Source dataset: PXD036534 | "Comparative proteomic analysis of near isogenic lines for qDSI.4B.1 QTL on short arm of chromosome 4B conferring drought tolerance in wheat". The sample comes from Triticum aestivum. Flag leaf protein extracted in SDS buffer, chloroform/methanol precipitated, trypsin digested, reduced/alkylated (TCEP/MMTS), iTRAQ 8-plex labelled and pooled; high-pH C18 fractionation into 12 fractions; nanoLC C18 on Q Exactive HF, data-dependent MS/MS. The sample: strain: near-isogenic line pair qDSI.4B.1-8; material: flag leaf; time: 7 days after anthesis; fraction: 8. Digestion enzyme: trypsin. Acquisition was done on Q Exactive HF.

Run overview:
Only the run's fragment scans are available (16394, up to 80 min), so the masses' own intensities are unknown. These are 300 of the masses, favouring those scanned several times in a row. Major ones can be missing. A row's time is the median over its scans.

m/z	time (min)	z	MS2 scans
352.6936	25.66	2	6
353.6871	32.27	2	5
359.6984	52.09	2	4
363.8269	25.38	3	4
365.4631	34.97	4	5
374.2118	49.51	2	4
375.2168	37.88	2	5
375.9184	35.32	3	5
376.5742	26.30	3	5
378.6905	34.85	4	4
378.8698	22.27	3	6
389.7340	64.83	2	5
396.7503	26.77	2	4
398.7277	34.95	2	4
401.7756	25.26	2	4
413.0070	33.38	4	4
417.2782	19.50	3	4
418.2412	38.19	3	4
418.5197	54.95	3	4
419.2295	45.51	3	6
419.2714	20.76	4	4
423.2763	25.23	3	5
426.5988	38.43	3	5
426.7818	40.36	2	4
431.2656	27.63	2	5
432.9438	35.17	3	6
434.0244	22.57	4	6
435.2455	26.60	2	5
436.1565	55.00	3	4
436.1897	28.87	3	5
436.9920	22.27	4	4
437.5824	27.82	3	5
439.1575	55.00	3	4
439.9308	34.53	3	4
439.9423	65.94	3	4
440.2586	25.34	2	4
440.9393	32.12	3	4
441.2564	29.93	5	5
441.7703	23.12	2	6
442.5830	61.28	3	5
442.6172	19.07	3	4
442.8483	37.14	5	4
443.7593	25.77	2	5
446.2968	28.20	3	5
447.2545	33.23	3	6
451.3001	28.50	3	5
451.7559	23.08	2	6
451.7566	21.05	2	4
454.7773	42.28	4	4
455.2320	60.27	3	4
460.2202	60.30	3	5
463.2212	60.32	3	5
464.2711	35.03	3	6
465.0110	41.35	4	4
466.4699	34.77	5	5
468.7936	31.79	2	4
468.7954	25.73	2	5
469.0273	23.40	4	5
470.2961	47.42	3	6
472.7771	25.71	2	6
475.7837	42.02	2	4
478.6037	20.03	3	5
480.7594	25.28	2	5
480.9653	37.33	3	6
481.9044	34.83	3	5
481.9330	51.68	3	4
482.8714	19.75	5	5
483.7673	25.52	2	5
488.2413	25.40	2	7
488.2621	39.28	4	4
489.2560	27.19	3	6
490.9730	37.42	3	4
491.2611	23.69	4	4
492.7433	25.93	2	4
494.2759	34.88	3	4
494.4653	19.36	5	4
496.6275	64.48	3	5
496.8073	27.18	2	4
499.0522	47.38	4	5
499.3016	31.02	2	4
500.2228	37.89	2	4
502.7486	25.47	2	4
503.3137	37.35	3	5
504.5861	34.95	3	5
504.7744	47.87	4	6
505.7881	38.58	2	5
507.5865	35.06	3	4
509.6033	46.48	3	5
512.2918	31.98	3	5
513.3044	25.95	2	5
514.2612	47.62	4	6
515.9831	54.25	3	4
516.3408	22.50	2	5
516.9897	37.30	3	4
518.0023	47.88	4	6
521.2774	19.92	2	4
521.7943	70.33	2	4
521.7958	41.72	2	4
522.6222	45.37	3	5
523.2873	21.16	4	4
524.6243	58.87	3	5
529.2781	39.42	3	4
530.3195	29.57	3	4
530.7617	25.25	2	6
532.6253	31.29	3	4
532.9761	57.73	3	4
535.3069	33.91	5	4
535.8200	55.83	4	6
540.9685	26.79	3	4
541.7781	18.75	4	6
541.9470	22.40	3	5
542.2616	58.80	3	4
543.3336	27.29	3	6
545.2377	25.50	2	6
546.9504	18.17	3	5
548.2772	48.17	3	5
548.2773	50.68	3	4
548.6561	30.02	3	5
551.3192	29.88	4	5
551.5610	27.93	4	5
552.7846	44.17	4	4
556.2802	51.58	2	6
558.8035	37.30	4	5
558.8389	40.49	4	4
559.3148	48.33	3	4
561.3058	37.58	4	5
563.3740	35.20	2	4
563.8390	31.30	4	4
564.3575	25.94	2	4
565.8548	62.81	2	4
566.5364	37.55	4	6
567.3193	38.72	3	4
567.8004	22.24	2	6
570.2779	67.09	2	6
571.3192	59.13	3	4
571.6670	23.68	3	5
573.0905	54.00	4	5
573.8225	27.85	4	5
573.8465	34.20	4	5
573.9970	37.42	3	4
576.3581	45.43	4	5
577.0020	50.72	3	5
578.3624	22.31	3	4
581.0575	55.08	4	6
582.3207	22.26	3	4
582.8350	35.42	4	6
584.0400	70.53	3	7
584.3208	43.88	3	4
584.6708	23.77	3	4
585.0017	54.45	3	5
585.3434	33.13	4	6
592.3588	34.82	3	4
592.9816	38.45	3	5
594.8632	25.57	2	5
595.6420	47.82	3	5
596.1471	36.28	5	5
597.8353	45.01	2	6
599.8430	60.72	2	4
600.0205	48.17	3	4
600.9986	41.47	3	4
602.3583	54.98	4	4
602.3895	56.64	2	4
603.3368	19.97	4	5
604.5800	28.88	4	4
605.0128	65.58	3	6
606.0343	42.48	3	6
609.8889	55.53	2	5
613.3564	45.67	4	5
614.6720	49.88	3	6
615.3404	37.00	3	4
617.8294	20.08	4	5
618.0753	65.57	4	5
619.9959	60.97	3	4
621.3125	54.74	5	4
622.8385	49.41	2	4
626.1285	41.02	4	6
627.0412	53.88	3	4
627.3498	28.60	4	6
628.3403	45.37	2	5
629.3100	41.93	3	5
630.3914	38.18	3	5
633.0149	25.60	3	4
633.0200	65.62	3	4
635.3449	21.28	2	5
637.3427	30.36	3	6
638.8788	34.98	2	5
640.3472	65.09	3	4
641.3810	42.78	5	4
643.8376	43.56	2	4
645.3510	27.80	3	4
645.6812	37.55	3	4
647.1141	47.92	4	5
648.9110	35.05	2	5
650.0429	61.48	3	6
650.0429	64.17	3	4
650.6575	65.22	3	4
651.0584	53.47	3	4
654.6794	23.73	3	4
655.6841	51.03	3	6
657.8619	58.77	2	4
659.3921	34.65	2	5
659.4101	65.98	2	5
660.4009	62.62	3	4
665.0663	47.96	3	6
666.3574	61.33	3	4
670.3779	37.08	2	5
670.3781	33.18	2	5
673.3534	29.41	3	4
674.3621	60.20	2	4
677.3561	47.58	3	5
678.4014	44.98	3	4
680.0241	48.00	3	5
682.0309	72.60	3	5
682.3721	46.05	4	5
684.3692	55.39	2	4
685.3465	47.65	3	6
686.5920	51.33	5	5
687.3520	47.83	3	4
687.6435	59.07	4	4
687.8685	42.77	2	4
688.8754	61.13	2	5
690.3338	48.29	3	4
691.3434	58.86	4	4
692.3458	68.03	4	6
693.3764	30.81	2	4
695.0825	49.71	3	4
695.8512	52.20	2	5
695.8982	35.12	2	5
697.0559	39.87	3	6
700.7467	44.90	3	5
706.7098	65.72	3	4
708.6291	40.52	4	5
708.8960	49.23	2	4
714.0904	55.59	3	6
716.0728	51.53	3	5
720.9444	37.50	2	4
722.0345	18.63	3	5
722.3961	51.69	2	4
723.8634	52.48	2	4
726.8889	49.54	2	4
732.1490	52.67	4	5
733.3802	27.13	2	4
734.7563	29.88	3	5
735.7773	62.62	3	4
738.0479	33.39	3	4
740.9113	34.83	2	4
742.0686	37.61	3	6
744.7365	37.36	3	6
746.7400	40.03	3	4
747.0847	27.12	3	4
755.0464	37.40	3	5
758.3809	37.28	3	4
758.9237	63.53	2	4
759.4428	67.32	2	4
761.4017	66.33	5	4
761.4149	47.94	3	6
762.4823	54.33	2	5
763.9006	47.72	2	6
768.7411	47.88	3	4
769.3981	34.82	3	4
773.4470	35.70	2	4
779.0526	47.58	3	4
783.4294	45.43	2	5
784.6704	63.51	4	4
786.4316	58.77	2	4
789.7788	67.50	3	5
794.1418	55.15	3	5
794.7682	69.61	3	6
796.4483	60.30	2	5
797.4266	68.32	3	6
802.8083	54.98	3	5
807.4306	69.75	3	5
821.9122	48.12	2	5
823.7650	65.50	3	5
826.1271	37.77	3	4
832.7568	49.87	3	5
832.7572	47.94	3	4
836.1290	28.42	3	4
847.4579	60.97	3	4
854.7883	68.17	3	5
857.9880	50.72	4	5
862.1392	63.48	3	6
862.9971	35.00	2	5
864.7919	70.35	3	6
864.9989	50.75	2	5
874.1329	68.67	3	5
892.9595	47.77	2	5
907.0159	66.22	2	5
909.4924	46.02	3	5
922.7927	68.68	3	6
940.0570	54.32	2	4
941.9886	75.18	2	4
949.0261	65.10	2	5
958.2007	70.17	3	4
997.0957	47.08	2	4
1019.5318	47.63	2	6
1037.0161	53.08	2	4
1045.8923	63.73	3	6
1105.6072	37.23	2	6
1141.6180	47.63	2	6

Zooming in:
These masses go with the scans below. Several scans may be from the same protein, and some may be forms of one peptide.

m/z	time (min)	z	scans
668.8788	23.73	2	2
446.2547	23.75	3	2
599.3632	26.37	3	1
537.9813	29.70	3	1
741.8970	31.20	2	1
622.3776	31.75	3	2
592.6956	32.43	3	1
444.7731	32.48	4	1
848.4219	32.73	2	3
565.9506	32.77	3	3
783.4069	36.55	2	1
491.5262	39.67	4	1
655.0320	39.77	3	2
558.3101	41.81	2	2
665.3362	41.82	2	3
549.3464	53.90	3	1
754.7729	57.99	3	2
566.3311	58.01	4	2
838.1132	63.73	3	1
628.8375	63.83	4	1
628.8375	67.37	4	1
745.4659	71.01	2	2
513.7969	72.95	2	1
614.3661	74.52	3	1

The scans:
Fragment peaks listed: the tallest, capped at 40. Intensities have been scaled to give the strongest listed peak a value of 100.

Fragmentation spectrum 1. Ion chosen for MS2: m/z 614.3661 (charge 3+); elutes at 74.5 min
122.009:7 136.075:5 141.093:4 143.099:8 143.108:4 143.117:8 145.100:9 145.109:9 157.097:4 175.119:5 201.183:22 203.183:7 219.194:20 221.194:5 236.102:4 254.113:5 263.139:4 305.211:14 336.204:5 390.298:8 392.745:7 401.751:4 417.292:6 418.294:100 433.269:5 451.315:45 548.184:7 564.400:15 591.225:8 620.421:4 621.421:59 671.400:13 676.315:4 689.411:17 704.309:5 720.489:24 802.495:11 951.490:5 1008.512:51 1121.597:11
Candidate: (itraq8)-IPSSLC(mmts)GIVGLK(itraq8)
Match confidence: 99%
Protein: Amidase domain-containing protein (CAMPLR22A2D_LOCUS340, A0A7H4LAW1)
Peak assignments:
122.009 7 none
136.075 5 none
141.093 4 none
143.099 8 none
143.108 4 none
143.117 8 none
145.100 9 none
145.109 9 none
157.097 4 int VG
175.119 5 none
201.183 22 none
203.183 7 none
219.194 20 none
221.194 5 none
236.102 4 none
254.113 5 none
263.139 4 none
305.211 14 tag ion
336.204 5 none
390.298 8 a1
392.745 7 none
401.751 4 none
417.292 6 y5++
418.294 100 b1
433.269 5 none
451.315 45 y1
548.184 7 none
564.400 15 y2
591.225 8 int PSSLC(mmts)G
620.421 4 none
621.421 59 y3
671.400 13 b4-H2O
676.315 4 none
689.411 17 b4
704.309 5 none
720.489 24 y4
802.495 11 b5
951.490 5 b6
1008.512 51 b7
1121.597 11 b8

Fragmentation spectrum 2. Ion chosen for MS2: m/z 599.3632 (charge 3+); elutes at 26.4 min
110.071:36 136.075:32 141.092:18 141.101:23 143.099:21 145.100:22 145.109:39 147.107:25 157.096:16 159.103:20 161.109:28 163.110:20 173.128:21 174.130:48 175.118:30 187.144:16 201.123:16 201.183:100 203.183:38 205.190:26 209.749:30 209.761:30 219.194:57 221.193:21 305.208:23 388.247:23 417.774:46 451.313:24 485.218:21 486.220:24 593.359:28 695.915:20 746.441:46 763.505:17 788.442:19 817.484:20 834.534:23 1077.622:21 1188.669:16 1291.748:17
Candidate: (itraq8)-TVTINEAGVK(itraq8)R
Match confidence: 60%
Protein: Proteasome subunit beta (LOC123069311, A0A3B5Y6N2), if the peptide is right
Peak assignments:
110.071 36 none
136.075 32 none
141.092 18 none
141.101 23 none
143.099 21 none
145.100 22 none
145.109 39 none
147.107 25 none
157.096 16 none
159.103 20 none
161.109 28 none
163.110 20 none
173.128 21 none
174.130 48 none
175.118 30 y1
187.144 16 none
201.123 16 none
201.183 100 none
203.183 38 none
205.190 26 none
209.749 30 none
209.761 30 none
219.194 57 none
221.193 21 none
305.208 23 tag ion
388.247 23 none
417.774 46 y5++
451.313 24 none
485.218 21 none
486.220 24 none
593.359 28 prec-H2O+++
695.915 20 y10++
746.441 46 none
763.505 17 y4
788.442 19 none
817.484 20 none
834.534 23 y5
1077.622 21 y7
1188.669 16 none
1291.748 17 y9

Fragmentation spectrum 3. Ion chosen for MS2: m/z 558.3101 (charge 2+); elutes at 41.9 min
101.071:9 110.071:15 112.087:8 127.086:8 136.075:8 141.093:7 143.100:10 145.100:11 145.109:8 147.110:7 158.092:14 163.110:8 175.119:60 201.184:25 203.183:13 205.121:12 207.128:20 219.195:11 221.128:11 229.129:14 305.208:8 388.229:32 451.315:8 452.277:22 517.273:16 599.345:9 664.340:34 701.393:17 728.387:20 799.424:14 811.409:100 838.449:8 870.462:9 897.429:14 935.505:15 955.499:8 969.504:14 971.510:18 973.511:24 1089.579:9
Candidate: (itraq8)-FFEAAAR
Match confidence: 99%
Protein: anthranilate synthase (LOC123097973, A0A3B6JM78)
Peak assignments:
101.071 9 none
110.071 15 none
112.087 8 imm(R-NH3)
127.086 8 none
136.075 8 none
141.093 7 none
143.100 10 none
145.100 11 none
145.109 8 none
147.110 7 none
158.092 14 y1-NH3
163.110 8 none
175.119 60 y1
201.184 25 none
203.183 13 none
205.121 12 none
207.128 20 none
219.195 11 none
221.128 11 none
229.129 14 y2-NH3
305.208 8 none
388.229 32 y4
451.315 8 none
452.277 22 b1
517.273 16 y5
599.345 9 b2
664.340 34 y6
701.393 17 none
728.387 20 b3
799.424 14 b4
811.409 100 none
838.449 8 none
870.462 9 b5
897.429 14 none
935.505 15 none
955.499 8 none
969.504 14 none
971.510 18 none
973.511 24 none
1089.579 9 none

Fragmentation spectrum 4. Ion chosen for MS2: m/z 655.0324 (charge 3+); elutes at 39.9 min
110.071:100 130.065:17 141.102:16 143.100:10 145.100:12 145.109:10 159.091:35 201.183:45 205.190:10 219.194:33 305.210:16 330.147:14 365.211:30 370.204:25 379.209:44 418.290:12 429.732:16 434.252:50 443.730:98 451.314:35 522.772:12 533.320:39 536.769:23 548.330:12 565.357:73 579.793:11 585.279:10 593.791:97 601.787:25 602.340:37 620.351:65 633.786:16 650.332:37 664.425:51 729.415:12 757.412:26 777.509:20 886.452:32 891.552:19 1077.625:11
Candidate: (itraq8)-EVSHEWNLVNK(itraq8)
Match confidence: 99%
Protein: Heat shock protein 90 (LOC543319, F4Y595)
Peak assignments:
110.071 100 imm(H)
130.065 17 none
141.102 16 none
143.100 10 none
145.100 12 none
145.109 10 none
159.091 35 imm(W)
201.183 45 none
205.190 10 none
219.194 33 none
305.210 16 tag ion
330.147 14 none
365.211 30 none
370.204 25 b4-H2O++
379.209 44 b4++
418.290 12 none
429.732 16 none
434.252 50 b1
443.730 98 b5++
451.314 35 y1
522.772 12 none
533.320 39 b2
536.769 23 b6++
548.330 12 y2-NH3
565.357 73 y2
579.793 11 none
585.279 10 b7-NH3++
593.791 97 b7++
601.787 25 none
602.340 37 b3-H2O
620.351 65 b3
633.786 16 none
650.332 37 b8++
664.425 51 y3
729.415 12 a4
757.412 26 b4
777.509 20 y4
886.452 32 b5
891.552 19 y5
1077.625 11 y6

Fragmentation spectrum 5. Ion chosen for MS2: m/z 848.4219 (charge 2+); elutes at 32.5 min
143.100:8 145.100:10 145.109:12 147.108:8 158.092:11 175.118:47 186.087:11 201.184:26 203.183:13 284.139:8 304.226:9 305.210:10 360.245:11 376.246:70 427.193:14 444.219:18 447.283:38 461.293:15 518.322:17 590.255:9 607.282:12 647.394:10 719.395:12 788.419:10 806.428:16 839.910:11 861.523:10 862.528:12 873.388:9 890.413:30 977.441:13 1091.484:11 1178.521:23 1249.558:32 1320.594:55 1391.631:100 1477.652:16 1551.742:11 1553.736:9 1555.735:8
Candidate: (itraq8)-AAASNSPWYGPDR
Match confidence: 99%
Protein: Chlorophyll a-b binding protein, chloroplastic (CFC21_097794, A0A9R1N011)
Peak assignments:
143.100 8 none
145.100 10 none
145.109 12 none
147.108 8 none
158.092 11 y1-NH3
175.118 47 y1
186.087 11 none
201.184 26 none
203.183 13 none
284.139 8 int PW
304.226 9 none
305.210 10 tag ion
360.245 11 none
376.246 70 b1
427.193 14 y4-NH3
444.219 18 y4
447.283 38 b2
461.293 15 none
518.322 17 b3
590.255 9 y5-NH3
607.282 12 y5
647.394 10 none
719.395 12 b5
788.419 10 b6-H2O
806.428 16 b6
839.910 11 prec-NH3++
861.523 10 none
862.528 12 none
873.388 9 y7-NH3
890.413 30 y7
977.441 13 y8
1091.484 11 y9
1178.521 23 y10
1249.558 32 y11
1320.594 55 y12
1391.631 100 none
1477.652 16 none
1551.742 11 none
1553.736 9 none
1555.735 8 none

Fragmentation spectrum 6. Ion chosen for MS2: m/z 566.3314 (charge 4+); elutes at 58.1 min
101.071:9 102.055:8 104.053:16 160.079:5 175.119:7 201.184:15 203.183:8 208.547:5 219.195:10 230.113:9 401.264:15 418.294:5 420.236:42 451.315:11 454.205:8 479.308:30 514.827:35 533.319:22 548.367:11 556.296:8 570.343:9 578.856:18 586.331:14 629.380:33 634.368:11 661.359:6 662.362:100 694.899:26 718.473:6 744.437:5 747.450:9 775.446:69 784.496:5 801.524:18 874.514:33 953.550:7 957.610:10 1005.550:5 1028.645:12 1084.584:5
Candidate: (itraq8)-DIELVMTQAGVPRPK(itraq8)
Match confidence: 99%
Protein: NAC-A/B domain-containing protein (LOC123130236, A0A3B5YY70)
Peak assignments:
101.071 9 imm(Q)
102.055 8 imm(E)
104.053 16 imm(M)
160.079 5 none
175.119 7 none
201.184 15 none
203.183 8 none
208.547 5 none
219.195 10 none
230.113 9 int TQ
401.264 15 y4++
418.294 5 none
420.236 42 b1
451.315 11 y1
454.205 8 none
479.308 30 y6++
514.827 35 y7++
533.319 22 b2
548.367 11 y2
556.296 8 none
570.343 9 y8-NH3++
578.856 18 y8++
586.331 14 none
629.380 33 y9++
634.368 11 a3
661.359 6 none
662.362 100 b3
694.899 26 y10++
718.473 6 none
744.437 5 y11++
747.450 9 a4
775.446 69 b4
784.496 5 y4-NH3
801.524 18 y4
874.514 33 b5
953.550 7 none
957.610 10 y6
1005.550 5 b6
1028.645 12 y7
1084.584 5 none

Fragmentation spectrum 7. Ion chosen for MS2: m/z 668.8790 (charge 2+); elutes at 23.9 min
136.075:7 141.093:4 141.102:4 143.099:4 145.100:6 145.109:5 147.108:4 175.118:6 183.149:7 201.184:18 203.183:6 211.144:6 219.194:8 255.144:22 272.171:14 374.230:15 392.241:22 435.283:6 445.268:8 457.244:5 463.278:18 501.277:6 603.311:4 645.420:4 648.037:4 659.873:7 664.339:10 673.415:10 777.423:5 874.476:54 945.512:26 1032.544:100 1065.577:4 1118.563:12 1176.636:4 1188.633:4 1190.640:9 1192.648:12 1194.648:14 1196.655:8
Candidate: (itraq8)-SAPIYTQPR
Match confidence: 99%
Protein: Glucose-1-phosphate adenylyltransferase small subunit, chloroplastic/amyloplastic (AGP-S, P30523)
Peak assignments:
136.075 7 imm(Y)
141.093 4 none
141.102 4 none
143.099 4 none
145.100 6 none
145.109 5 none
147.108 4 none
175.118 6 y1
183.149 7 int PI-CO
201.184 18 none
203.183 6 none
211.144 6 int PI
219.194 8 none
255.144 22 y2-NH3
272.171 14 y2
374.230 15 none
392.241 22 b1
435.283 6 a2
445.268 8 b2-H2O
457.244 5 none
463.278 18 b2
501.277 6 y4
603.311 4 int PIYTQ
645.420 4 a4
648.037 4 none
659.873 7 prec-H2O++
664.339 10 y5
673.415 10 b4
777.423 5 y6
874.476 54 y7
945.512 26 y8
1032.544 100 none
1065.577 4 b7
1118.563 12 none
1176.636 4 none
1188.633 4 none
1190.640 9 none
1192.648 12 none
1194.648 14 none
1196.655 8 none

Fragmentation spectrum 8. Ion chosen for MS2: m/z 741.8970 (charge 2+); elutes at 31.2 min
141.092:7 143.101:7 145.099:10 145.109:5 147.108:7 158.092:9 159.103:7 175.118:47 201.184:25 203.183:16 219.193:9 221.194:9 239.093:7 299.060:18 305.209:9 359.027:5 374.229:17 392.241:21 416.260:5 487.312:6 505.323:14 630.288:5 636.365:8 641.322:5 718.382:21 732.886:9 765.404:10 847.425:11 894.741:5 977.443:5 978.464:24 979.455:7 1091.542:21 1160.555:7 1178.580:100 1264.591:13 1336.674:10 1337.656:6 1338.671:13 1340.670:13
Candidate: (itraq8)-SLMESNTQLR
Match confidence: 99%
Protein: DSK2a (LOC123051293, A0A3B5XZQ6)
Peak assignments:
141.092 7 none
143.101 7 none
145.099 10 none
145.109 5 none
147.108 7 none
158.092 9 y1-NH3
159.103 7 none
175.118 47 y1
201.184 25 none
203.183 16 none
219.193 9 none
221.194 9 none
239.093 7 none
299.060 18 none
305.209 9 tag ion
359.027 5 none
374.229 17 none
392.241 21 b1
416.260 5 y3
487.312 6 b2-H2O
505.323 14 b2
630.288 5 none
636.365 8 b3
641.322 5 none
718.382 21 y6
732.886 9 prec-H2O++
765.404 10 b4
847.425 11 y7
894.741 5 none
977.443 5 none
978.464 24 y8
979.455 7 none
1091.542 21 y9
1160.555 7 none
1178.580 100 b8-NH3
1264.591 13 none
1336.674 10 none
1337.656 6 none
1338.671 13 none
1340.670 13 none

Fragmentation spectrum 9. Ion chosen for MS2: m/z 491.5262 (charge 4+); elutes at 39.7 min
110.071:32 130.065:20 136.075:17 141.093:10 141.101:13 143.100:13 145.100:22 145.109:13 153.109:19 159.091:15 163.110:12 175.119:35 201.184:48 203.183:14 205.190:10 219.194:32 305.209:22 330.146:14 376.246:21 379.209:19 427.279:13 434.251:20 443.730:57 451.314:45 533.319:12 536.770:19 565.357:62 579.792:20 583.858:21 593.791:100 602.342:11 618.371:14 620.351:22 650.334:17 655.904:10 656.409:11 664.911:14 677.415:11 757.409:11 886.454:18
The same neutral mass as scan 4, in a different charge state and at about the same time. The peaks in common include that scan's b4++, b5, b5++, b6++, b7++, b8++, y1 and y2.
Candidate: (itraq8)-EVSHEWNLVNK(itraq8)
Match confidence: 99%
Protein: Heat shock protein 90 (LOC543319, F4Y595)
Peak assignments:
110.071 32 imm(H)
130.065 20 none
136.075 17 none
141.093 10 none
141.101 13 none
143.100 13 none
145.100 22 none
145.109 13 none
153.109 19 none
159.091 15 imm(W)
163.110 12 none
175.119 35 none
201.184 48 none
203.183 14 none
205.190 10 none
219.194 32 none
305.209 22 tag ion
330.146 14 none
376.246 21 none
379.209 19 b4++
427.279 13 none
434.251 20 b1
443.730 57 b5++
451.314 45 y1
533.319 12 b2
536.770 19 b6++
565.357 62 y2
579.792 20 none
583.858 21 none
593.791 100 b7++
602.342 11 b3-H2O
618.371 14 none
620.351 22 b3
650.334 17 b8++
655.904 10 none
656.409 11 none
664.911 14 none
677.415 11 none
757.409 11 b4
886.454 18 b5

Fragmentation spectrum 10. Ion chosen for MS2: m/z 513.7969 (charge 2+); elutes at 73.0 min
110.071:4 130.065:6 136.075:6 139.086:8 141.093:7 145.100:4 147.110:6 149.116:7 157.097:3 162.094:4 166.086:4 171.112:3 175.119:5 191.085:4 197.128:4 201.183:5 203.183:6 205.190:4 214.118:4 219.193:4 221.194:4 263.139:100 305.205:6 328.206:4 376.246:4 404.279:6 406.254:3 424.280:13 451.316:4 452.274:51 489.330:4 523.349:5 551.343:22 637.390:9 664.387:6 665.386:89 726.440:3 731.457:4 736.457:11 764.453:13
Candidate: no peptide assigned

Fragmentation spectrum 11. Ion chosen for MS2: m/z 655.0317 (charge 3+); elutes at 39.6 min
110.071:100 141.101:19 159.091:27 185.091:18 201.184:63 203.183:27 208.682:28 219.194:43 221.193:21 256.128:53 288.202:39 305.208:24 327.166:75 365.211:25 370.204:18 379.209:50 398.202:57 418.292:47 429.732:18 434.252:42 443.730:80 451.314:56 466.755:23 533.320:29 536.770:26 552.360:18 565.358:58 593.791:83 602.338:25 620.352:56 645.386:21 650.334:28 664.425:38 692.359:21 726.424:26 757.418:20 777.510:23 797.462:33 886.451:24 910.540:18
Same precursor as scan 4 and at about the same time. Shared peaks include scan 4's b5++, b6++, b7++, b8++, y1, y2, y3 and y4.
Candidate: (itraq8)-EVSHEWNLVNK(itraq8)
Match confidence: 99%
Protein: Heat shock protein 90 (LOC543319, F4Y595)
Peak assignments:
110.071 100 imm(H)
141.101 19 none
159.091 27 imm(W)
185.091 18 none
201.184 63 none
203.183 27 none
208.682 28 none
219.194 43 none
221.193 21 none
256.128 53 none
288.202 39 none
305.208 24 tag ion
327.166 75 none
365.211 25 none
370.204 18 b4-H2O++
379.209 50 b4++
398.202 57 none
418.292 47 none
429.732 18 none
434.252 42 b1
443.730 80 b5++
451.314 56 y1
466.755 23 none
533.320 29 b2
536.770 26 b6++
552.360 18 none
565.358 58 y2
593.791 83 b7++
602.338 25 b3-H2O
620.352 56 b3
645.386 21 none
650.334 28 b8++
664.425 38 y3
692.359 21 none
726.424 26 none
757.418 20 b4
777.510 23 y4
797.462 33 none
886.451 24 b5
910.540 18 none

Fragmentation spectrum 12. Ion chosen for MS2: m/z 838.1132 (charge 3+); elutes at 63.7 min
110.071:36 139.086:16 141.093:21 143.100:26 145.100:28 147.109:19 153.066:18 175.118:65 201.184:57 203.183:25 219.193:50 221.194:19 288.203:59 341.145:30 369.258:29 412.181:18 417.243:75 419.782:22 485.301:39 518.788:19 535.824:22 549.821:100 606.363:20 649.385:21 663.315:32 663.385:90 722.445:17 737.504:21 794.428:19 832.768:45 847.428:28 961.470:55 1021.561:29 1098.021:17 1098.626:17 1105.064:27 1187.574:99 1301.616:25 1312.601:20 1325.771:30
Candidate: (itraq8)-K(itraq8)TMEINPENAIMDELR
Match confidence: 99%
Protein: Heat shock protein 90 (LOC543319, F4Y595)
Peak assignments:
110.071 36 none
139.086 16 none
141.093 21 none
143.100 26 none
145.100 28 none
147.109 19 none
153.066 18 none
175.118 65 y1
201.184 57 none
203.183 25 none
219.193 50 none
221.194 19 none
288.203 59 y2
341.145 30 int NPE
369.258 29 b1++
412.181 18 int PENA
417.243 75 y3
419.782 22 b2++
485.301 39 b3++
518.788 19 none
535.824 22 none
549.821 100 b4++
606.363 20 b5++
649.385 21 none
663.315 32 y5
663.385 90 b6++
722.445 17 none
737.504 21 b1
794.428 19 none
832.768 45 none
847.428 28 y7
961.470 55 y8
1021.561 29 none
1098.021 17 none
1098.626 17 b4
1105.064 27 none
1187.574 99 y10
1301.616 25 y11
1312.601 20 none
1325.771 30 b6

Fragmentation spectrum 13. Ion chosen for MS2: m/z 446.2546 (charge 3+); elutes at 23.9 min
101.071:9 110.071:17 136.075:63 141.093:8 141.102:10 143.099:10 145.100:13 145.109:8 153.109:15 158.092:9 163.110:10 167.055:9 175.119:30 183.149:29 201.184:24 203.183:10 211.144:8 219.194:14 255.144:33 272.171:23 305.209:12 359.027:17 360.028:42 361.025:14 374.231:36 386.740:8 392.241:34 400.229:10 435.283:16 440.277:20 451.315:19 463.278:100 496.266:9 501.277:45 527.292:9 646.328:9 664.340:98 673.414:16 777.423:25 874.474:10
Same neutral mass as scan 7, in a different charge state and at about the same time. Recurring here: that scan's b2, b4, y1, y2, y4, y5, y6 and y7.
Candidate: (itraq8)-SAPIYTQPR
Match confidence: 99%
Protein: Glucose-1-phosphate adenylyltransferase small subunit, chloroplastic/amyloplastic (AGP-S, P30523)
Peak assignments:
101.071 9 imm(Q)
110.071 17 none
136.075 63 imm(Y)
141.093 8 none
141.102 10 none
143.099 10 none
145.100 13 none
145.109 8 none
153.109 15 none
158.092 9 y1-NH3
163.110 10 none
167.055 9 none
175.119 30 y1
183.149 29 int PI-CO
201.184 24 none
203.183 10 none
211.144 8 int PI
219.194 14 none
255.144 33 y2-NH3
272.171 23 y2
305.209 12 tag ion
359.027 17 none
360.028 42 none
361.025 14 none
374.231 36 none
386.740 8 none
392.241 34 b1
400.229 10 y3
435.283 16 a2
440.277 20 none
451.315 19 none
463.278 100 b2
496.266 9 none
501.277 45 y4
527.292 9 none
646.328 9 y5-H2O
664.340 98 y5
673.414 16 b4
777.423 25 y6
874.474 10 y7

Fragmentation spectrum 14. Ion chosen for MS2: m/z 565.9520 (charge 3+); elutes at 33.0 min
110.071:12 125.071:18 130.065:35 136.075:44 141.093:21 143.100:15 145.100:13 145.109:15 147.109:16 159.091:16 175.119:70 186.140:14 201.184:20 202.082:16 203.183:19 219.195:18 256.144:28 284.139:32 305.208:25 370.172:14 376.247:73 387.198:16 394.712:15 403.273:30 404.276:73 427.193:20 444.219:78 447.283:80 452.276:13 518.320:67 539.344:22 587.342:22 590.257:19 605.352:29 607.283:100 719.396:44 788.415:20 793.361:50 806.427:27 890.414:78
Same neutral mass as scan 5, in a different charge state. Recurring here: scan 5's b2, b3, b5, b6, y1, y4, y5 and y7.
Candidate: (itraq8)-AAASNSPWYGPDR
Match confidence: 99%
Protein: Chlorophyll a-b binding protein, chloroplastic (CFC21_097794, A0A9R1N011)
Peak assignments:
110.071 12 none
125.071 18 none
130.065 35 none
136.075 44 imm(Y)
141.093 21 none
143.100 15 none
145.100 13 none
145.109 15 none
147.109 16 none
159.091 16 imm(W)
175.119 70 y1
186.140 14 none
201.184 20 none
202.082 16 int SN
203.183 19 none
219.195 18 none
256.144 28 int PW-CO
284.139 32 int PW
305.208 25 none
370.172 14 y3-NH3
376.247 73 b1
387.198 16 y3
394.712 15 none
403.273 30 none
404.276 73 none
427.193 20 y4-NH3
444.219 78 y4
447.283 80 b2
452.276 13 none
518.320 67 b3
539.344 22 none
587.342 22 b4-H2O
590.257 19 y5-NH3
605.352 29 b4
607.283 100 y5
719.396 44 b5
788.415 20 b6-H2O
793.361 50 y6
806.427 27 b6
890.414 78 y7

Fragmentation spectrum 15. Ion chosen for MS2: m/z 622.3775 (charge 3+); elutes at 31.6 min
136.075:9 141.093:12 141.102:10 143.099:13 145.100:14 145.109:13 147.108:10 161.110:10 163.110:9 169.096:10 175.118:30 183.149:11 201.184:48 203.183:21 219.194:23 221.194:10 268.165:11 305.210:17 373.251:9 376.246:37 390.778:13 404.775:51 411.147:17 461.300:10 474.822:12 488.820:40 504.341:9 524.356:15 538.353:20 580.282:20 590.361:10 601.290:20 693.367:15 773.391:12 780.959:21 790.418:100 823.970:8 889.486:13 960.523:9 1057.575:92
Candidate: (itraq8)-AK(itraq8)PAVPLGANYR
Match confidence: 99%
Protein: Glucose-1-phosphate adenylyltransferase small subunit, chloroplastic/amyloplastic (AGP-S, P30523)
Peak assignments:
136.075 9 imm(Y)
141.093 12 none
141.102 10 int PA-CO
143.099 13 none
145.100 14 none
145.109 13 none
147.108 10 none
161.110 10 none
163.110 9 none
169.096 10 int PA
175.118 30 y1
183.149 11 none
201.184 48 none
203.183 21 none
219.194 23 none
221.194 10 none
268.165 11 int PAV
305.210 17 tag ion
373.251 9 none
376.246 37 b1
390.778 13 none
404.775 51 b2++
411.147 17 none
461.300 10 none
474.822 12 none
488.820 40 b4++
504.341 9 none
524.356 15 none
538.353 20 b5++
580.282 20 y5
590.361 10 none
601.290 20 none
693.367 15 y6
773.391 12 y7-NH3
780.959 21 none
790.418 100 y7
823.970 8 none
889.486 13 y8
960.523 9 y9
1057.575 92 y10

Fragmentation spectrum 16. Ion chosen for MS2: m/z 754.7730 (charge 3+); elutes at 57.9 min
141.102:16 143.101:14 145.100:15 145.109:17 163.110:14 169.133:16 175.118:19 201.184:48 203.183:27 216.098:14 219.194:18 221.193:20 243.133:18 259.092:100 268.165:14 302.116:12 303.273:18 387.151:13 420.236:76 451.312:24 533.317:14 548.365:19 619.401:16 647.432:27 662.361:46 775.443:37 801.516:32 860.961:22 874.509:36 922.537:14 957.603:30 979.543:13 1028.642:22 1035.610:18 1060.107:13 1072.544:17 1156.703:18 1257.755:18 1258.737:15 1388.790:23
Same neutral mass as scan 6, in a different charge state and at about the same time. Shared peaks include scan 6's b3, b4, b5, y1, y2, y4, y6 and y7.
Candidate: (itraq8)-DIELVMTQAGVPRPK(itraq8)
Match confidence: 99%
Protein: NAC-A/B domain-containing protein (LOC123130236, A0A3B5YY70)
Peak assignments:
141.102 16 none
143.101 14 none
145.100 15 none
145.109 17 none
163.110 14 none
169.133 16 none
175.118 19 none
201.184 48 none
203.183 27 none
216.098 14 none
219.194 18 none
221.193 20 none
243.133 18 int IE
259.092 100 none
268.165 14 none
302.116 12 none
303.273 18 none
387.151 13 none
420.236 76 b1
451.312 24 y1
533.317 14 b2
548.365 19 y2
619.401 16 none
647.432 27 none
662.361 46 b3
775.443 37 b4
801.516 32 y4
860.961 22 none
874.509 36 b5
922.537 14 none
957.603 30 y6
979.543 13 none
1028.642 22 y7
1035.610 18 none
1060.107 13 none
1072.544 17 none
1156.703 18 y8
1257.755 18 y9
1258.737 15 none
1388.790 23 y10

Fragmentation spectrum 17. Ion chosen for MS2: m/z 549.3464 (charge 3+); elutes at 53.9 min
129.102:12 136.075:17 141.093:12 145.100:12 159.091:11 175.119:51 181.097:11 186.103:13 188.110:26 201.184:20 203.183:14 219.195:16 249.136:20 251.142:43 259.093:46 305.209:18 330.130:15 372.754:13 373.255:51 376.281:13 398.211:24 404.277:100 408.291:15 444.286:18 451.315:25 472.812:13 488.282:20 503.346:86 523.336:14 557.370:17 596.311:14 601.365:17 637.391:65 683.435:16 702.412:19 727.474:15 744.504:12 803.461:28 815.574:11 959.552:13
Candidate: (itraq8)-RLLGVTTLDVVR
Match confidence: 99%
Protein: Malate dehydrogenase (LOC123119122, A0A3B6MJL5)
Peak assignments:
129.102 12 none
136.075 17 none
141.093 12 none
145.100 12 none
159.091 11 none
175.119 51 y1
181.097 11 none
186.103 13 none
188.110 26 none
201.184 20 none
203.183 14 none
219.195 16 none
249.136 20 none
251.142 43 none
259.093 46 none
305.209 18 none
330.130 15 none
372.754 13 b4++
373.255 51 y3
376.281 13 none
398.211 24 none
404.277 100 none
408.291 15 none
444.286 18 none
451.315 25 none
472.812 13 b6++
488.282 20 y4
503.346 86 none
523.336 14 b7++
557.370 17 b2-NH3
596.311 14 none
601.365 17 y5
637.391 65 b9++
683.435 16 none
702.412 19 y6
727.474 15 b4-NH3
744.504 12 b4
803.461 28 y7
815.574 11 none
959.552 13 y9

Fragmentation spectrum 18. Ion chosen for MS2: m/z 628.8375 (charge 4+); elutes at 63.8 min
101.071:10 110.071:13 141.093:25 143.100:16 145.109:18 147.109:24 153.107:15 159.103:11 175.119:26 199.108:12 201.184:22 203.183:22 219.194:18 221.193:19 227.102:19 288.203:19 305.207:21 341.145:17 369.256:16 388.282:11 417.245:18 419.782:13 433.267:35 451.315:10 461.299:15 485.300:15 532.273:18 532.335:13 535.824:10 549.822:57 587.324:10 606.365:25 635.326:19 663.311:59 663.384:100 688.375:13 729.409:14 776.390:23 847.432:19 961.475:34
Same neutral mass as scan 12, in a different charge state and at about the same time. Shared peaks include that scan's b5++, b6++, y1, y2, y3, y5, y7 and y8.
Candidate: (itraq8)-K(itraq8)TMEINPENAIMDELR
Match confidence: 99%
Protein: Heat shock protein 90 (LOC543319, F4Y595)
Peak assignments:
101.071 10 none
110.071 13 none
141.093 25 none
143.100 16 none
145.109 18 none
147.109 24 none
153.107 15 none
159.103 11 none
175.119 26 y1
199.108 12 int PE-CO
201.184 22 none
203.183 22 none
219.194 18 none
221.193 19 none
227.102 19 int PE
288.203 19 y2
305.207 21 none
341.145 17 int NPE
369.256 16 b1++
388.282 11 none
417.245 18 y3
419.782 13 b2++
433.267 35 none
451.315 10 none
461.299 15 none
485.300 15 b3++
532.273 18 y4
532.335 13 none
535.824 10 none
549.822 57 b4++
587.324 10 none
606.365 25 b5++
635.326 19 none
663.311 59 y5
663.384 100 b6++
688.375 13 none
729.409 14 none
776.390 23 y6
847.432 19 y7
961.475 34 y8

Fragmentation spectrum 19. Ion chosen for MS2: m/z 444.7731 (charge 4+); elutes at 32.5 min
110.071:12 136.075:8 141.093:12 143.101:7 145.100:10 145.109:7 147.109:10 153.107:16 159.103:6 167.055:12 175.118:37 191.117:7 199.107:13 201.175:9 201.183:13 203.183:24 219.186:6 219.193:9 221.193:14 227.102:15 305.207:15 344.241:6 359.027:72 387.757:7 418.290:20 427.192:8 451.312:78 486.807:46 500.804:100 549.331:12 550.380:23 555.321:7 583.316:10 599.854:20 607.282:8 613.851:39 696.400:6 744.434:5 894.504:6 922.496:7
Candidate: (itraq8)-IIRSPEPEVK(itraq8)
Match confidence: 90%
Protein: Photosystem I P700 chlorophyll a apoprotein A1 (psaA, P58311)
Peak assignments:
110.071 12 none
136.075 8 none
141.093 12 none
143.101 7 none
145.100 10 none
145.109 7 none
147.109 10 none
153.107 16 none
159.103 6 none
167.055 12 none
175.118 37 none
191.117 7 none
199.107 13 none
201.175 9 none
201.183 13 none
203.183 24 none
219.186 6 none
219.193 9 none
221.193 14 none
227.102 15 none
305.207 15 none
344.241 6 b3++
359.027 72 none
387.757 7 b4++
418.290 20 b1
427.192 8 none
451.312 78 y1
486.807 46 none
500.804 100 b6++
549.331 12 b7++
550.380 23 y2
555.321 7 none
583.316 10 none
599.854 20 none
607.282 8 none
613.851 39 b8++
696.400 6 none
744.434 5 none
894.504 6 none
922.496 7 none

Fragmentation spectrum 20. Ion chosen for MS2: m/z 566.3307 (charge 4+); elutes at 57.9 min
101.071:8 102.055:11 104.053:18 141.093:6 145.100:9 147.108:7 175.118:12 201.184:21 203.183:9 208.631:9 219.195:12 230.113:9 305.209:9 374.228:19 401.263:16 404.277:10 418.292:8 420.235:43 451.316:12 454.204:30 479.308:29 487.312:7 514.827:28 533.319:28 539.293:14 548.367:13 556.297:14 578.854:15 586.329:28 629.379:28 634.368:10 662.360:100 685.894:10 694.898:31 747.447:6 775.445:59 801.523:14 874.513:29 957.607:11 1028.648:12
Same precursor as scan 6 and at about the same time. Shared peaks include scan 6's y4++, y6, y6++, y7, y7++, y8++, y9++ and y10++.
Candidate: (itraq8)-DIELVMTQAGVPRPK(itraq8)
Match confidence: 99%
Protein: NAC-A/B domain-containing protein (LOC123130236, A0A3B5YY70)
Peak assignments:
101.071 8 imm(Q)
102.055 11 imm(E)
104.053 18 imm(M)
141.093 6 none
145.100 9 none
147.108 7 none
175.118 12 none
201.184 21 none
203.183 9 none
208.631 9 none
219.195 12 none
230.113 9 int TQ
305.209 9 tag ion
374.228 19 none
401.263 16 y4++
404.277 10 none
418.292 8 none
420.235 43 b1
451.316 12 y1
454.204 30 none
479.308 29 y6++
487.312 7 none
514.827 28 y7++
533.319 28 b2
539.293 14 none
548.367 13 y2
556.297 14 none
578.854 15 y8++
586.329 28 none
629.379 28 y9++
634.368 10 a3
662.360 100 b3
685.894 10 y10-H2O++
694.898 31 y10++
747.447 6 a4
775.445 59 b4
801.523 14 y4
874.513 29 b5
957.607 11 y6
1028.648 12 y7

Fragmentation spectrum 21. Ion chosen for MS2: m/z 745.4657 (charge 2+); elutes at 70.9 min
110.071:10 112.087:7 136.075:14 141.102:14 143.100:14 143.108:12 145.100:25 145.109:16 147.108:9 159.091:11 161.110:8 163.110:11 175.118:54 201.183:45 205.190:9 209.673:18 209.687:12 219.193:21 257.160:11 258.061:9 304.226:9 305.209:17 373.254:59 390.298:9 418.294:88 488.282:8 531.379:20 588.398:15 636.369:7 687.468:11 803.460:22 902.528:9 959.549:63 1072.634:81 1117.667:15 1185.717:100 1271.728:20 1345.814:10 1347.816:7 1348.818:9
Relative to scan 17, this peptide measures about 156.10 Da lighter. Shared peaks include that scan's y1, y3, y4, y7 and y9. Moved by the same mass: scan 17's b4 to 588.40 (b3 here).
Candidate: (itraq8)-LLGVTTLDVVR
Match confidence: 99%
Protein: Malate dehydrogenase (LOC123119122, A0A3B6MJL5)
Peak assignments:
110.071 10 none
112.087 7 imm(R-NH3)
136.075 14 none
141.102 14 none
143.100 14 none
143.108 12 none
145.100 25 none
145.109 16 none
147.108 9 none
159.091 11 none
161.110 8 none
163.110 11 none
175.118 54 y1
201.183 45 none
205.190 9 none
209.673 18 none
209.687 12 none
219.193 21 none
257.160 11 y2-NH3
258.061 9 none
304.226 9 none
305.209 17 none
373.254 59 y3
390.298 9 a1
418.294 88 b1
488.282 8 y4
531.379 20 b2
588.398 15 b3
636.369 7 none
687.468 11 b4
803.460 22 y7
902.528 9 y8
959.549 63 y9
1072.634 81 y10
1117.667 15 b8
1185.717 100 none
1271.728 20 none
1345.814 10 none
1347.816 7 none
1348.818 9 none

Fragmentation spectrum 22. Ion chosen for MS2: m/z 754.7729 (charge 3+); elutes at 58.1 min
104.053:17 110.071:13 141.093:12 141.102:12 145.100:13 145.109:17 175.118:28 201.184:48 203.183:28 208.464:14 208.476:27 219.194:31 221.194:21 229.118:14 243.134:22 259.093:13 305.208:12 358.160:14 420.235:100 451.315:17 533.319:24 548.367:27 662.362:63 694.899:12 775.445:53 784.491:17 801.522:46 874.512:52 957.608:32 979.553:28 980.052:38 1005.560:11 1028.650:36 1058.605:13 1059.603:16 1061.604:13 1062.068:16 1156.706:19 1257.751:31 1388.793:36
The same precursor as scan 16 and at about the same time. Recurring here: that scan's y1, y2, y4, y6, y7, y8, y9 and y10.
Candidate: (itraq8)-DIELVMTQAGVPRPK(itraq8)
Match confidence: 99%
Protein: NAC-A/B domain-containing protein (LOC123130236, A0A3B5YY70)
Peak assignments:
104.053 17 imm(M)
110.071 13 none
141.093 12 none
141.102 12 none
145.100 13 none
145.109 17 none
175.118 28 none
201.184 48 none
203.183 28 none
208.464 14 none
208.476 27 none
219.194 31 none
221.194 21 none
229.118 14 none
243.134 22 int IE
259.093 13 none
305.208 12 tag ion
358.160 14 none
420.235 100 b1
451.315 17 y1
533.319 24 b2
548.367 27 y2
662.362 63 b3
694.899 12 y10++
775.445 53 b4
784.491 17 y4-NH3
801.522 46 y4
874.512 52 b5
957.608 32 y6
979.553 28 none
980.052 38 none
1005.560 11 b6
1028.650 36 y7
1058.605 13 none
1059.603 16 none
1061.604 13 none
1062.068 16 none
1156.706 19 y8
1257.751 31 y9
1388.793 36 y10

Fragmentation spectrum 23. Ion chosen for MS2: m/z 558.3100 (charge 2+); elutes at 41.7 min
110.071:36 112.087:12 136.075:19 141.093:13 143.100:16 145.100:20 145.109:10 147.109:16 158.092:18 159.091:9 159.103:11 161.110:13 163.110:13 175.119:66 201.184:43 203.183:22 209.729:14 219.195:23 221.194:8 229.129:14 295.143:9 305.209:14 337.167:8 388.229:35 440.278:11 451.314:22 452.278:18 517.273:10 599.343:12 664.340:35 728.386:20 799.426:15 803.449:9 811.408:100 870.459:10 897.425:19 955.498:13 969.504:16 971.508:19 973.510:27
The same precursor as scan 3 and at about the same time. Recurring here: scan 3's b2, b3, b4, b5, y1, y4, y5 and y6.
Candidate: (itraq8)-FFEAAAR
Match confidence: 99%
Protein: anthranilate synthase (LOC123097973, A0A3B6JM78)
Peak assignments:
110.071 36 none
112.087 12 imm(R-NH3)
136.075 19 none
141.093 13 none
143.100 16 none
145.100 20 none
145.109 10 none
147.109 16 none
158.092 18 y1-NH3
159.091 9 none
159.103 11 none
161.110 13 none
163.110 13 none
175.119 66 y1
201.184 43 none
203.183 22 none
209.729 14 none
219.195 23 none
221.194 8 none
229.129 14 y2-NH3
295.143 9 none
305.209 14 none
337.167 8 none
388.229 35 y4
440.278 11 none
451.314 22 none
452.278 18 b1
517.273 10 y5
599.343 12 b2
664.340 35 y6
728.386 20 b3
799.426 15 b4
803.449 9 none
811.408 100 none
870.459 10 b5
897.425 19 none
955.498 13 none
969.504 16 none
971.508 19 none
973.510 27 none

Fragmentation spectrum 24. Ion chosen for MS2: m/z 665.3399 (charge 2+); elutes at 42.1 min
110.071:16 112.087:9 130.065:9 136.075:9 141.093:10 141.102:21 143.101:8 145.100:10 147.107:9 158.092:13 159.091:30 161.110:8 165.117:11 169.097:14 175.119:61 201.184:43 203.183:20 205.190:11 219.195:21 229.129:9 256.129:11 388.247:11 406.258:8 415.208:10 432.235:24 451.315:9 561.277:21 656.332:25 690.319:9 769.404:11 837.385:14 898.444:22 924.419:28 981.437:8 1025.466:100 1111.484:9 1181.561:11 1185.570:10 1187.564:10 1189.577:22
Candidate: (itraq8)-TSFEEWAR
Match confidence: 99%
Protein: Photosystem I P700 chlorophyll a apoprotein A1 (psaA, P58311)
Peak assignments:
110.071 16 none
112.087 9 imm(R-NH3)
130.065 9 none
136.075 9 none
141.093 10 none
141.102 21 none
143.101 8 none
145.100 10 none
147.107 9 none
158.092 13 y1-NH3
159.091 30 imm(W)
161.110 8 none
165.117 11 none
169.097 14 none
175.119 61 y1
201.184 43 none
203.183 20 none
205.190 11 none
219.195 21 none
229.129 9 y2-NH3
256.129 11 none
388.247 11 none
406.258 8 b1
415.208 10 y3-NH3
432.235 24 y3
451.315 9 none
561.277 21 y4
656.332 25 prec-H2O++
690.319 9 y5
769.404 11 b4
837.385 14 y6
898.444 22 b5
924.419 28 y7
981.437 8 none
1025.466 100 none
1111.484 9 none
1181.561 11 none
1185.570 10 none
1187.564 10 none
1189.577 22 none

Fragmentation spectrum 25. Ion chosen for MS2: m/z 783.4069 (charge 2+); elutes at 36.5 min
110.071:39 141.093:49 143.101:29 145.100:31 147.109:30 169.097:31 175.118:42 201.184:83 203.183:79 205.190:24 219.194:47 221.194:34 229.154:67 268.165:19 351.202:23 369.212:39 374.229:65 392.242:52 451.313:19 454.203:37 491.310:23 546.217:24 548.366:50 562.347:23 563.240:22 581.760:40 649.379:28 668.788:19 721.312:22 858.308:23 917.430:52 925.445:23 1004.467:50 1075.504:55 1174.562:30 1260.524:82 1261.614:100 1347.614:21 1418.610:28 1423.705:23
Candidate: (itraq8)-SVASPVSAPAC(mmts)AR
Match confidence: 99%
Protein: Glycosyltransferase 61 catalytic domain-containing protein (LOC123167442, A0A3B6TPC3)
Peak assignments:
110.071 39 none
141.093 49 none
143.101 29 none
145.100 31 none
147.109 30 none
169.097 31 none
175.118 42 y1
201.184 83 none
203.183 79 none
205.190 24 none
219.194 47 none
221.194 34 none
229.154 67 none
268.165 19 none
351.202 23 none
369.212 39 none
374.229 65 none
392.242 52 b1
451.313 19 none
454.203 37 none
491.310 23 b2
546.217 24 y5-NH3
548.366 50 none
562.347 23 b3
563.240 22 y5
581.760 40 none
649.379 28 b4
668.788 19 none
721.312 22 y7
858.308 23 none
917.430 52 y9
925.445 23 none
1004.467 50 y10
1075.504 55 y11
1174.562 30 y12
1260.524 82 none
1261.614 100 none
1347.614 21 none
1418.610 28 none
1423.705 23 none

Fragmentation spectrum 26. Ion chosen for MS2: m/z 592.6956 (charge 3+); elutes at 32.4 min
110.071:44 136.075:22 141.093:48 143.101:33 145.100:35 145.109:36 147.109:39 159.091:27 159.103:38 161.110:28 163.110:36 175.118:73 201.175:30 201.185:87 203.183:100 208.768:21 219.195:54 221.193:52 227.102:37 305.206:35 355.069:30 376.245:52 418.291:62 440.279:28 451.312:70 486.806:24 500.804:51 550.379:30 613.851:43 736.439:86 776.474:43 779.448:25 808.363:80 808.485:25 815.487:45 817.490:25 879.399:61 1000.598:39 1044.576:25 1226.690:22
Same neutral mass as scan 19, at another charge and at about the same time. Recurring here: that scan's b1, b6++, b8++, y1 and y2.
Candidate: (itraq8)-IIRSPEPEVK(itraq8)
Match confidence: 90%
Protein: Photosystem I P700 chlorophyll a apoprotein A1 (psaA, P58311)
Peak assignments:
110.071 44 none
136.075 22 none
141.093 48 none
143.101 33 none
145.100 35 none
145.109 36 none
147.109 39 none
159.091 27 none
159.103 38 none
161.110 28 none
163.110 36 none
175.118 73 none
201.175 30 none
201.185 87 none
203.183 100 none
208.768 21 none
219.195 54 none
221.193 52 none
227.102 37 none
305.206 35 tag ion
355.069 30 none
376.245 52 none
418.291 62 b1
440.279 28 none
451.312 70 y1
486.806 24 none
500.804 51 b6++
550.379 30 y2
613.851 43 b8++
736.439 86 none
776.474 43 y4
779.448 25 none
808.363 80 none
808.485 25 none
815.487 45 none
817.490 25 none
879.399 61 none
1000.598 39 b6
1044.576 25 none
1226.690 22 b8

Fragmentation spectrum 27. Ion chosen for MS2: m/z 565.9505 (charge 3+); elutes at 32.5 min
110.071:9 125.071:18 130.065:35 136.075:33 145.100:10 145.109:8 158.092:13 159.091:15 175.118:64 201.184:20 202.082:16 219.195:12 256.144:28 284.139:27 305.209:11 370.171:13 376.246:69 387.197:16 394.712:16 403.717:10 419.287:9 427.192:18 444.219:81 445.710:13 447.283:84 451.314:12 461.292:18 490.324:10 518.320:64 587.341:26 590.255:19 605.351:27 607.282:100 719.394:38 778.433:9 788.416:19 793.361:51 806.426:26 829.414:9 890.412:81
Same neutral mass as scan 5, in a different charge state and at about the same time. Recurring here: scan 5's b2, b3, b5, b6, y1, y4, y5 and y7.
Candidate: (itraq8)-AAASNSPWYGPDR
Match confidence: 99%
Protein: Chlorophyll a-b binding protein, chloroplastic (CFC21_097794, A0A9R1N011)
Peak assignments:
110.071 9 none
125.071 18 none
130.065 35 none
136.075 33 imm(Y)
145.100 10 none
145.109 8 none
158.092 13 y1-NH3
159.091 15 imm(W)
175.118 64 y1
201.184 20 none
202.082 16 int SN
219.195 12 none
256.144 28 int PW-CO
284.139 27 int PW
305.209 11 tag ion
370.171 13 y3-NH3
376.246 69 b1
387.197 16 y3
394.712 16 none
403.717 10 none
419.287 9 a2
427.192 18 y4-NH3
444.219 81 y4
445.710 13 y7++
447.283 84 b2
451.314 12 none
461.292 18 none
490.324 10 a3
518.320 64 b3
587.341 26 b4-H2O
590.255 19 y5-NH3
605.351 27 b4
607.282 100 y5
719.394 38 b5
778.433 9 a6
788.416 19 b6-H2O
793.361 51 y6
806.426 26 b6
829.414 9 none
890.412 81 y7

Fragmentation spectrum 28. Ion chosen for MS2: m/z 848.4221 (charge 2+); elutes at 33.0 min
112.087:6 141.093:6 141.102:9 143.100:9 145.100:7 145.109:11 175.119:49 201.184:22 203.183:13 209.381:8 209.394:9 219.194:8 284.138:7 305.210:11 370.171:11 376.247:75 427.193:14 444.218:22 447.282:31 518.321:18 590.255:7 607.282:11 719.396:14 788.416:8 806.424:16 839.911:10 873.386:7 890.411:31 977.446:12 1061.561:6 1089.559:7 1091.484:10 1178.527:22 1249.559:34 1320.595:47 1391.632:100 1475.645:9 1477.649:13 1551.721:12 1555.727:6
Same neutral mass as scan 27, in a different charge state. The peaks in common include that scan's b2, b3, b5, b6, y1, y4, y5 and y7.
Candidate: (itraq8)-AAASNSPWYGPDR
Match confidence: 99%
Protein: Chlorophyll a-b binding protein, chloroplastic (CFC21_097794, A0A9R1N011)
Peak assignments:
112.087 6 imm(R-NH3)
141.093 6 none
141.102 9 none
143.100 9 none
145.100 7 none
145.109 11 none
175.119 49 y1
201.184 22 none
203.183 13 none
209.381 8 none
209.394 9 none
219.194 8 none
284.138 7 int PW
305.210 11 tag ion
370.171 11 y3-NH3
376.247 75 b1
427.193 14 y4-NH3
444.218 22 y4
447.282 31 b2
518.321 18 b3
590.255 7 y5-NH3
607.282 11 y5
719.396 14 b5
788.416 8 b6-H2O
806.424 16 b6
839.911 10 prec-NH3++
873.386 7 y7-NH3
890.411 31 y7
977.446 12 y8
1061.561 6 a8
1089.559 7 b8
1091.484 10 y9
1178.527 22 y10
1249.559 34 y11
1320.595 47 y12
1391.632 100 none
1475.645 9 none
1477.649 13 none
1551.721 12 none
1555.727 6 none

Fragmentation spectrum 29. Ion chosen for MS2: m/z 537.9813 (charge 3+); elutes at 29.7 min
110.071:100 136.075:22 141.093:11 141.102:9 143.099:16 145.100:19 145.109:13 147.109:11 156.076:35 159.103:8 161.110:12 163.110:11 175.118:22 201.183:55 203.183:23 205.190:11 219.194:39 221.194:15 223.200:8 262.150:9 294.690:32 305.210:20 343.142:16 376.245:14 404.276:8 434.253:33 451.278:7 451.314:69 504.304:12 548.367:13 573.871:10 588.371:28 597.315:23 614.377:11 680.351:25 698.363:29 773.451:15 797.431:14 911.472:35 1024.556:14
Candidate: (itraq8)-EYTVNLHK(itraq8)
Match confidence: 99%
Protein: 60S ribosomal protein L31 (CFC21_084218, A0A9R1I9F9)
Peak assignments:
110.071 100 imm(H)
136.075 22 imm(Y)
141.093 11 none
141.102 9 none
143.099 16 none
145.100 19 none
145.109 13 none
147.109 11 none
156.076 35 none
159.103 8 none
161.110 12 none
163.110 11 none
175.118 22 none
201.183 55 none
203.183 23 none
205.190 11 none
219.194 39 none
221.194 15 none
223.200 8 none
262.150 9 none
294.690 32 y2++
305.210 20 tag ion
343.142 16 none
376.245 14 none
404.276 8 none
434.253 33 b1
451.278 7 none
451.314 69 y1
504.304 12 none
548.367 13 none
573.871 10 none
588.371 28 y2
597.315 23 b2
614.377 11 none
680.351 25 b3-H2O
698.363 29 b3
773.451 15 none
797.431 14 b4
911.472 35 b5
1024.556 14 b6

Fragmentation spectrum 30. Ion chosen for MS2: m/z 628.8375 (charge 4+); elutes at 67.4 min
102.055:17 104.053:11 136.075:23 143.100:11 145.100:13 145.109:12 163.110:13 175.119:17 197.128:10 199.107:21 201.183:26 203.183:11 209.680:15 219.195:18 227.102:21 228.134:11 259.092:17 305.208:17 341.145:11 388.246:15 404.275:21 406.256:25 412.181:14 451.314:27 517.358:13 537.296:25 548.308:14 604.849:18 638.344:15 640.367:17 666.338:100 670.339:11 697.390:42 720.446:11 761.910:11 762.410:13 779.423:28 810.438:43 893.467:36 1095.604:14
Candidate: (itraq8)-TMEINPENAIMDELRK(itraq8)
Match confidence: 99%
Protein: Heat shock protein 90 (LOC543319, F4Y595)
Peak assignments:
102.055 17 imm(E)
104.053 11 imm(M)
136.075 23 none
143.100 11 none
145.100 13 none
145.109 12 none
163.110 13 none
175.119 17 none
197.128 10 none
199.107 21 int PE-CO
201.183 26 none
203.183 11 none
209.680 15 none
219.195 18 none
227.102 21 int PE
228.134 11 int IN
259.092 17 none
305.208 17 tag ion
341.145 11 int NPE
388.246 15 none
404.275 21 none
406.256 25 b1
412.181 14 int PENA
451.314 27 y1
517.358 13 none
537.296 25 b2
548.308 14 y6++
604.849 18 y7++
638.344 15 a3
640.367 17 y8++
666.338 100 b3
670.339 11 none
697.390 42 y9++
720.446 11 none
761.910 11 y10++
762.410 13 y10++ iso1
779.423 28 b4
810.438 43 y11++
893.467 36 b5
1095.604 14 y6

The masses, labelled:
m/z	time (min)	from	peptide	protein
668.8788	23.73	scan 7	(itraq8)-SAPIYTQPR	AGP-S
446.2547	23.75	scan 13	(itraq8)-SAPIYTQPR	AGP-S
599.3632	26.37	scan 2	(itraq8)-TVTINEAGVK(itraq8)R (uncertain)	Proteasome subunit beta (A0A3B5Y6N2), if the peptide is right
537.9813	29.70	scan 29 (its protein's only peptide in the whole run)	(itraq8)-EYTVNLHK(itraq8)	60S ribosomal protein L31 (A0A9R1I9F9) (rests on one peptide)
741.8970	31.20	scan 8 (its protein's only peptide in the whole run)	(itraq8)-SLMESNTQLR	DSK2a (A0A3B5XZQ6) (rests on one peptide)
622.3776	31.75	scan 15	(itraq8)-AK(itraq8)PAVPLGANYR	AGP-S
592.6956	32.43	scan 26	(itraq8)-IIRSPEPEVK(itraq8)	psaA
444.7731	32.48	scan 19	(itraq8)-IIRSPEPEVK(itraq8)	psaA
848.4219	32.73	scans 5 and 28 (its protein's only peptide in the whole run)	(itraq8)-AAASNSPWYGPDR	Chlorophyll a-b binding protein, chloroplastic (A0A9R1N011) (rests on one peptide)
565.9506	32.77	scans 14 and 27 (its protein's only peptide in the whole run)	(itraq8)-AAASNSPWYGPDR	Chlorophyll a-b binding protein, chloroplastic (A0A9R1N011) (rests on one peptide)
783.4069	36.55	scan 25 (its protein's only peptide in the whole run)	(itraq8)-SVASPVSAPAC(mmts)AR	Glycosyltransferase 61 catalytic domain-containing protein (A0A3B6TPC3) (rests on one peptide)
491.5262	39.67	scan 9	(itraq8)-EVSHEWNLVNK(itraq8)	Heat shock protein 90 (F4Y595)
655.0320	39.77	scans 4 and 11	(itraq8)-EVSHEWNLVNK(itraq8)	Heat shock protein 90 (F4Y595)
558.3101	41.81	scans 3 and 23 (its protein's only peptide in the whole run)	(itraq8)-FFEAAAR	anthranilate synthase (A0A3B6JM78) (rests on one peptide)
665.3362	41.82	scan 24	(itraq8)-TSFEEWAR	psaA
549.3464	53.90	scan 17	(itraq8)-RLLGVTTLDVVR	Malate dehydrogenase (A0A3B6MJL5)
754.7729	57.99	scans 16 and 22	(itraq8)-DIELVMTQAGVPRPK(itraq8)	NAC-A/B domain-containing protein (A0A3B5YY70)
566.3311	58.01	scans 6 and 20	(itraq8)-DIELVMTQAGVPRPK(itraq8)	NAC-A/B domain-containing protein (A0A3B5YY70)
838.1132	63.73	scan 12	(itraq8)-K(itraq8)TMEINPENAIMDELR	Heat shock protein 90 (F4Y595)
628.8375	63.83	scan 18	(itraq8)-K(itraq8)TMEINPENAIMDELR	Heat shock protein 90 (F4Y595)
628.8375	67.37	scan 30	(itraq8)-TMEINPENAIMDELRK(itraq8)	Heat shock protein 90 (F4Y595)
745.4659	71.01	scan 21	(itraq8)-LLGVTTLDVVR	Malate dehydrogenase (A0A3B6MJL5)
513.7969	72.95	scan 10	unassigned	-
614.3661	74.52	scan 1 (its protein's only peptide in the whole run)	(itraq8)-IPSSLC(mmts)GIVGLK(itraq8)	Amidase domain-containing protein (A0A7H4LAW1) (rests on one peptide)

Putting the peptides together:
- Scans 4, 9, 11, 12, 18 and 30: 3 peptides of Heat shock protein 90 (LOC543319, F4Y595). These scans cover residues 255-265 and 605-621 of its 700 residues.
- Scans 7, 13 and 15: 2 peptides of Glucose-1-phosphate adenylyltransferase small subunit, chloroplastic/amyloplastic (AGP-S, P30523). These scans cover residues 64-75 and 330-338 of its 473 residues.
- Scans 17 and 21: 2 peptides of Malate dehydrogenase (LOC123119122, A0A3B6MJL5). These scans cover residues 187-198 of its 358 residues.
- Scans 19, 24 and 26: 2 peptides of Photosystem I P700 chlorophyll a apoprotein A1 (psaA, P58311). These scans cover residues 2-11 and 21-28 of its 750 residues.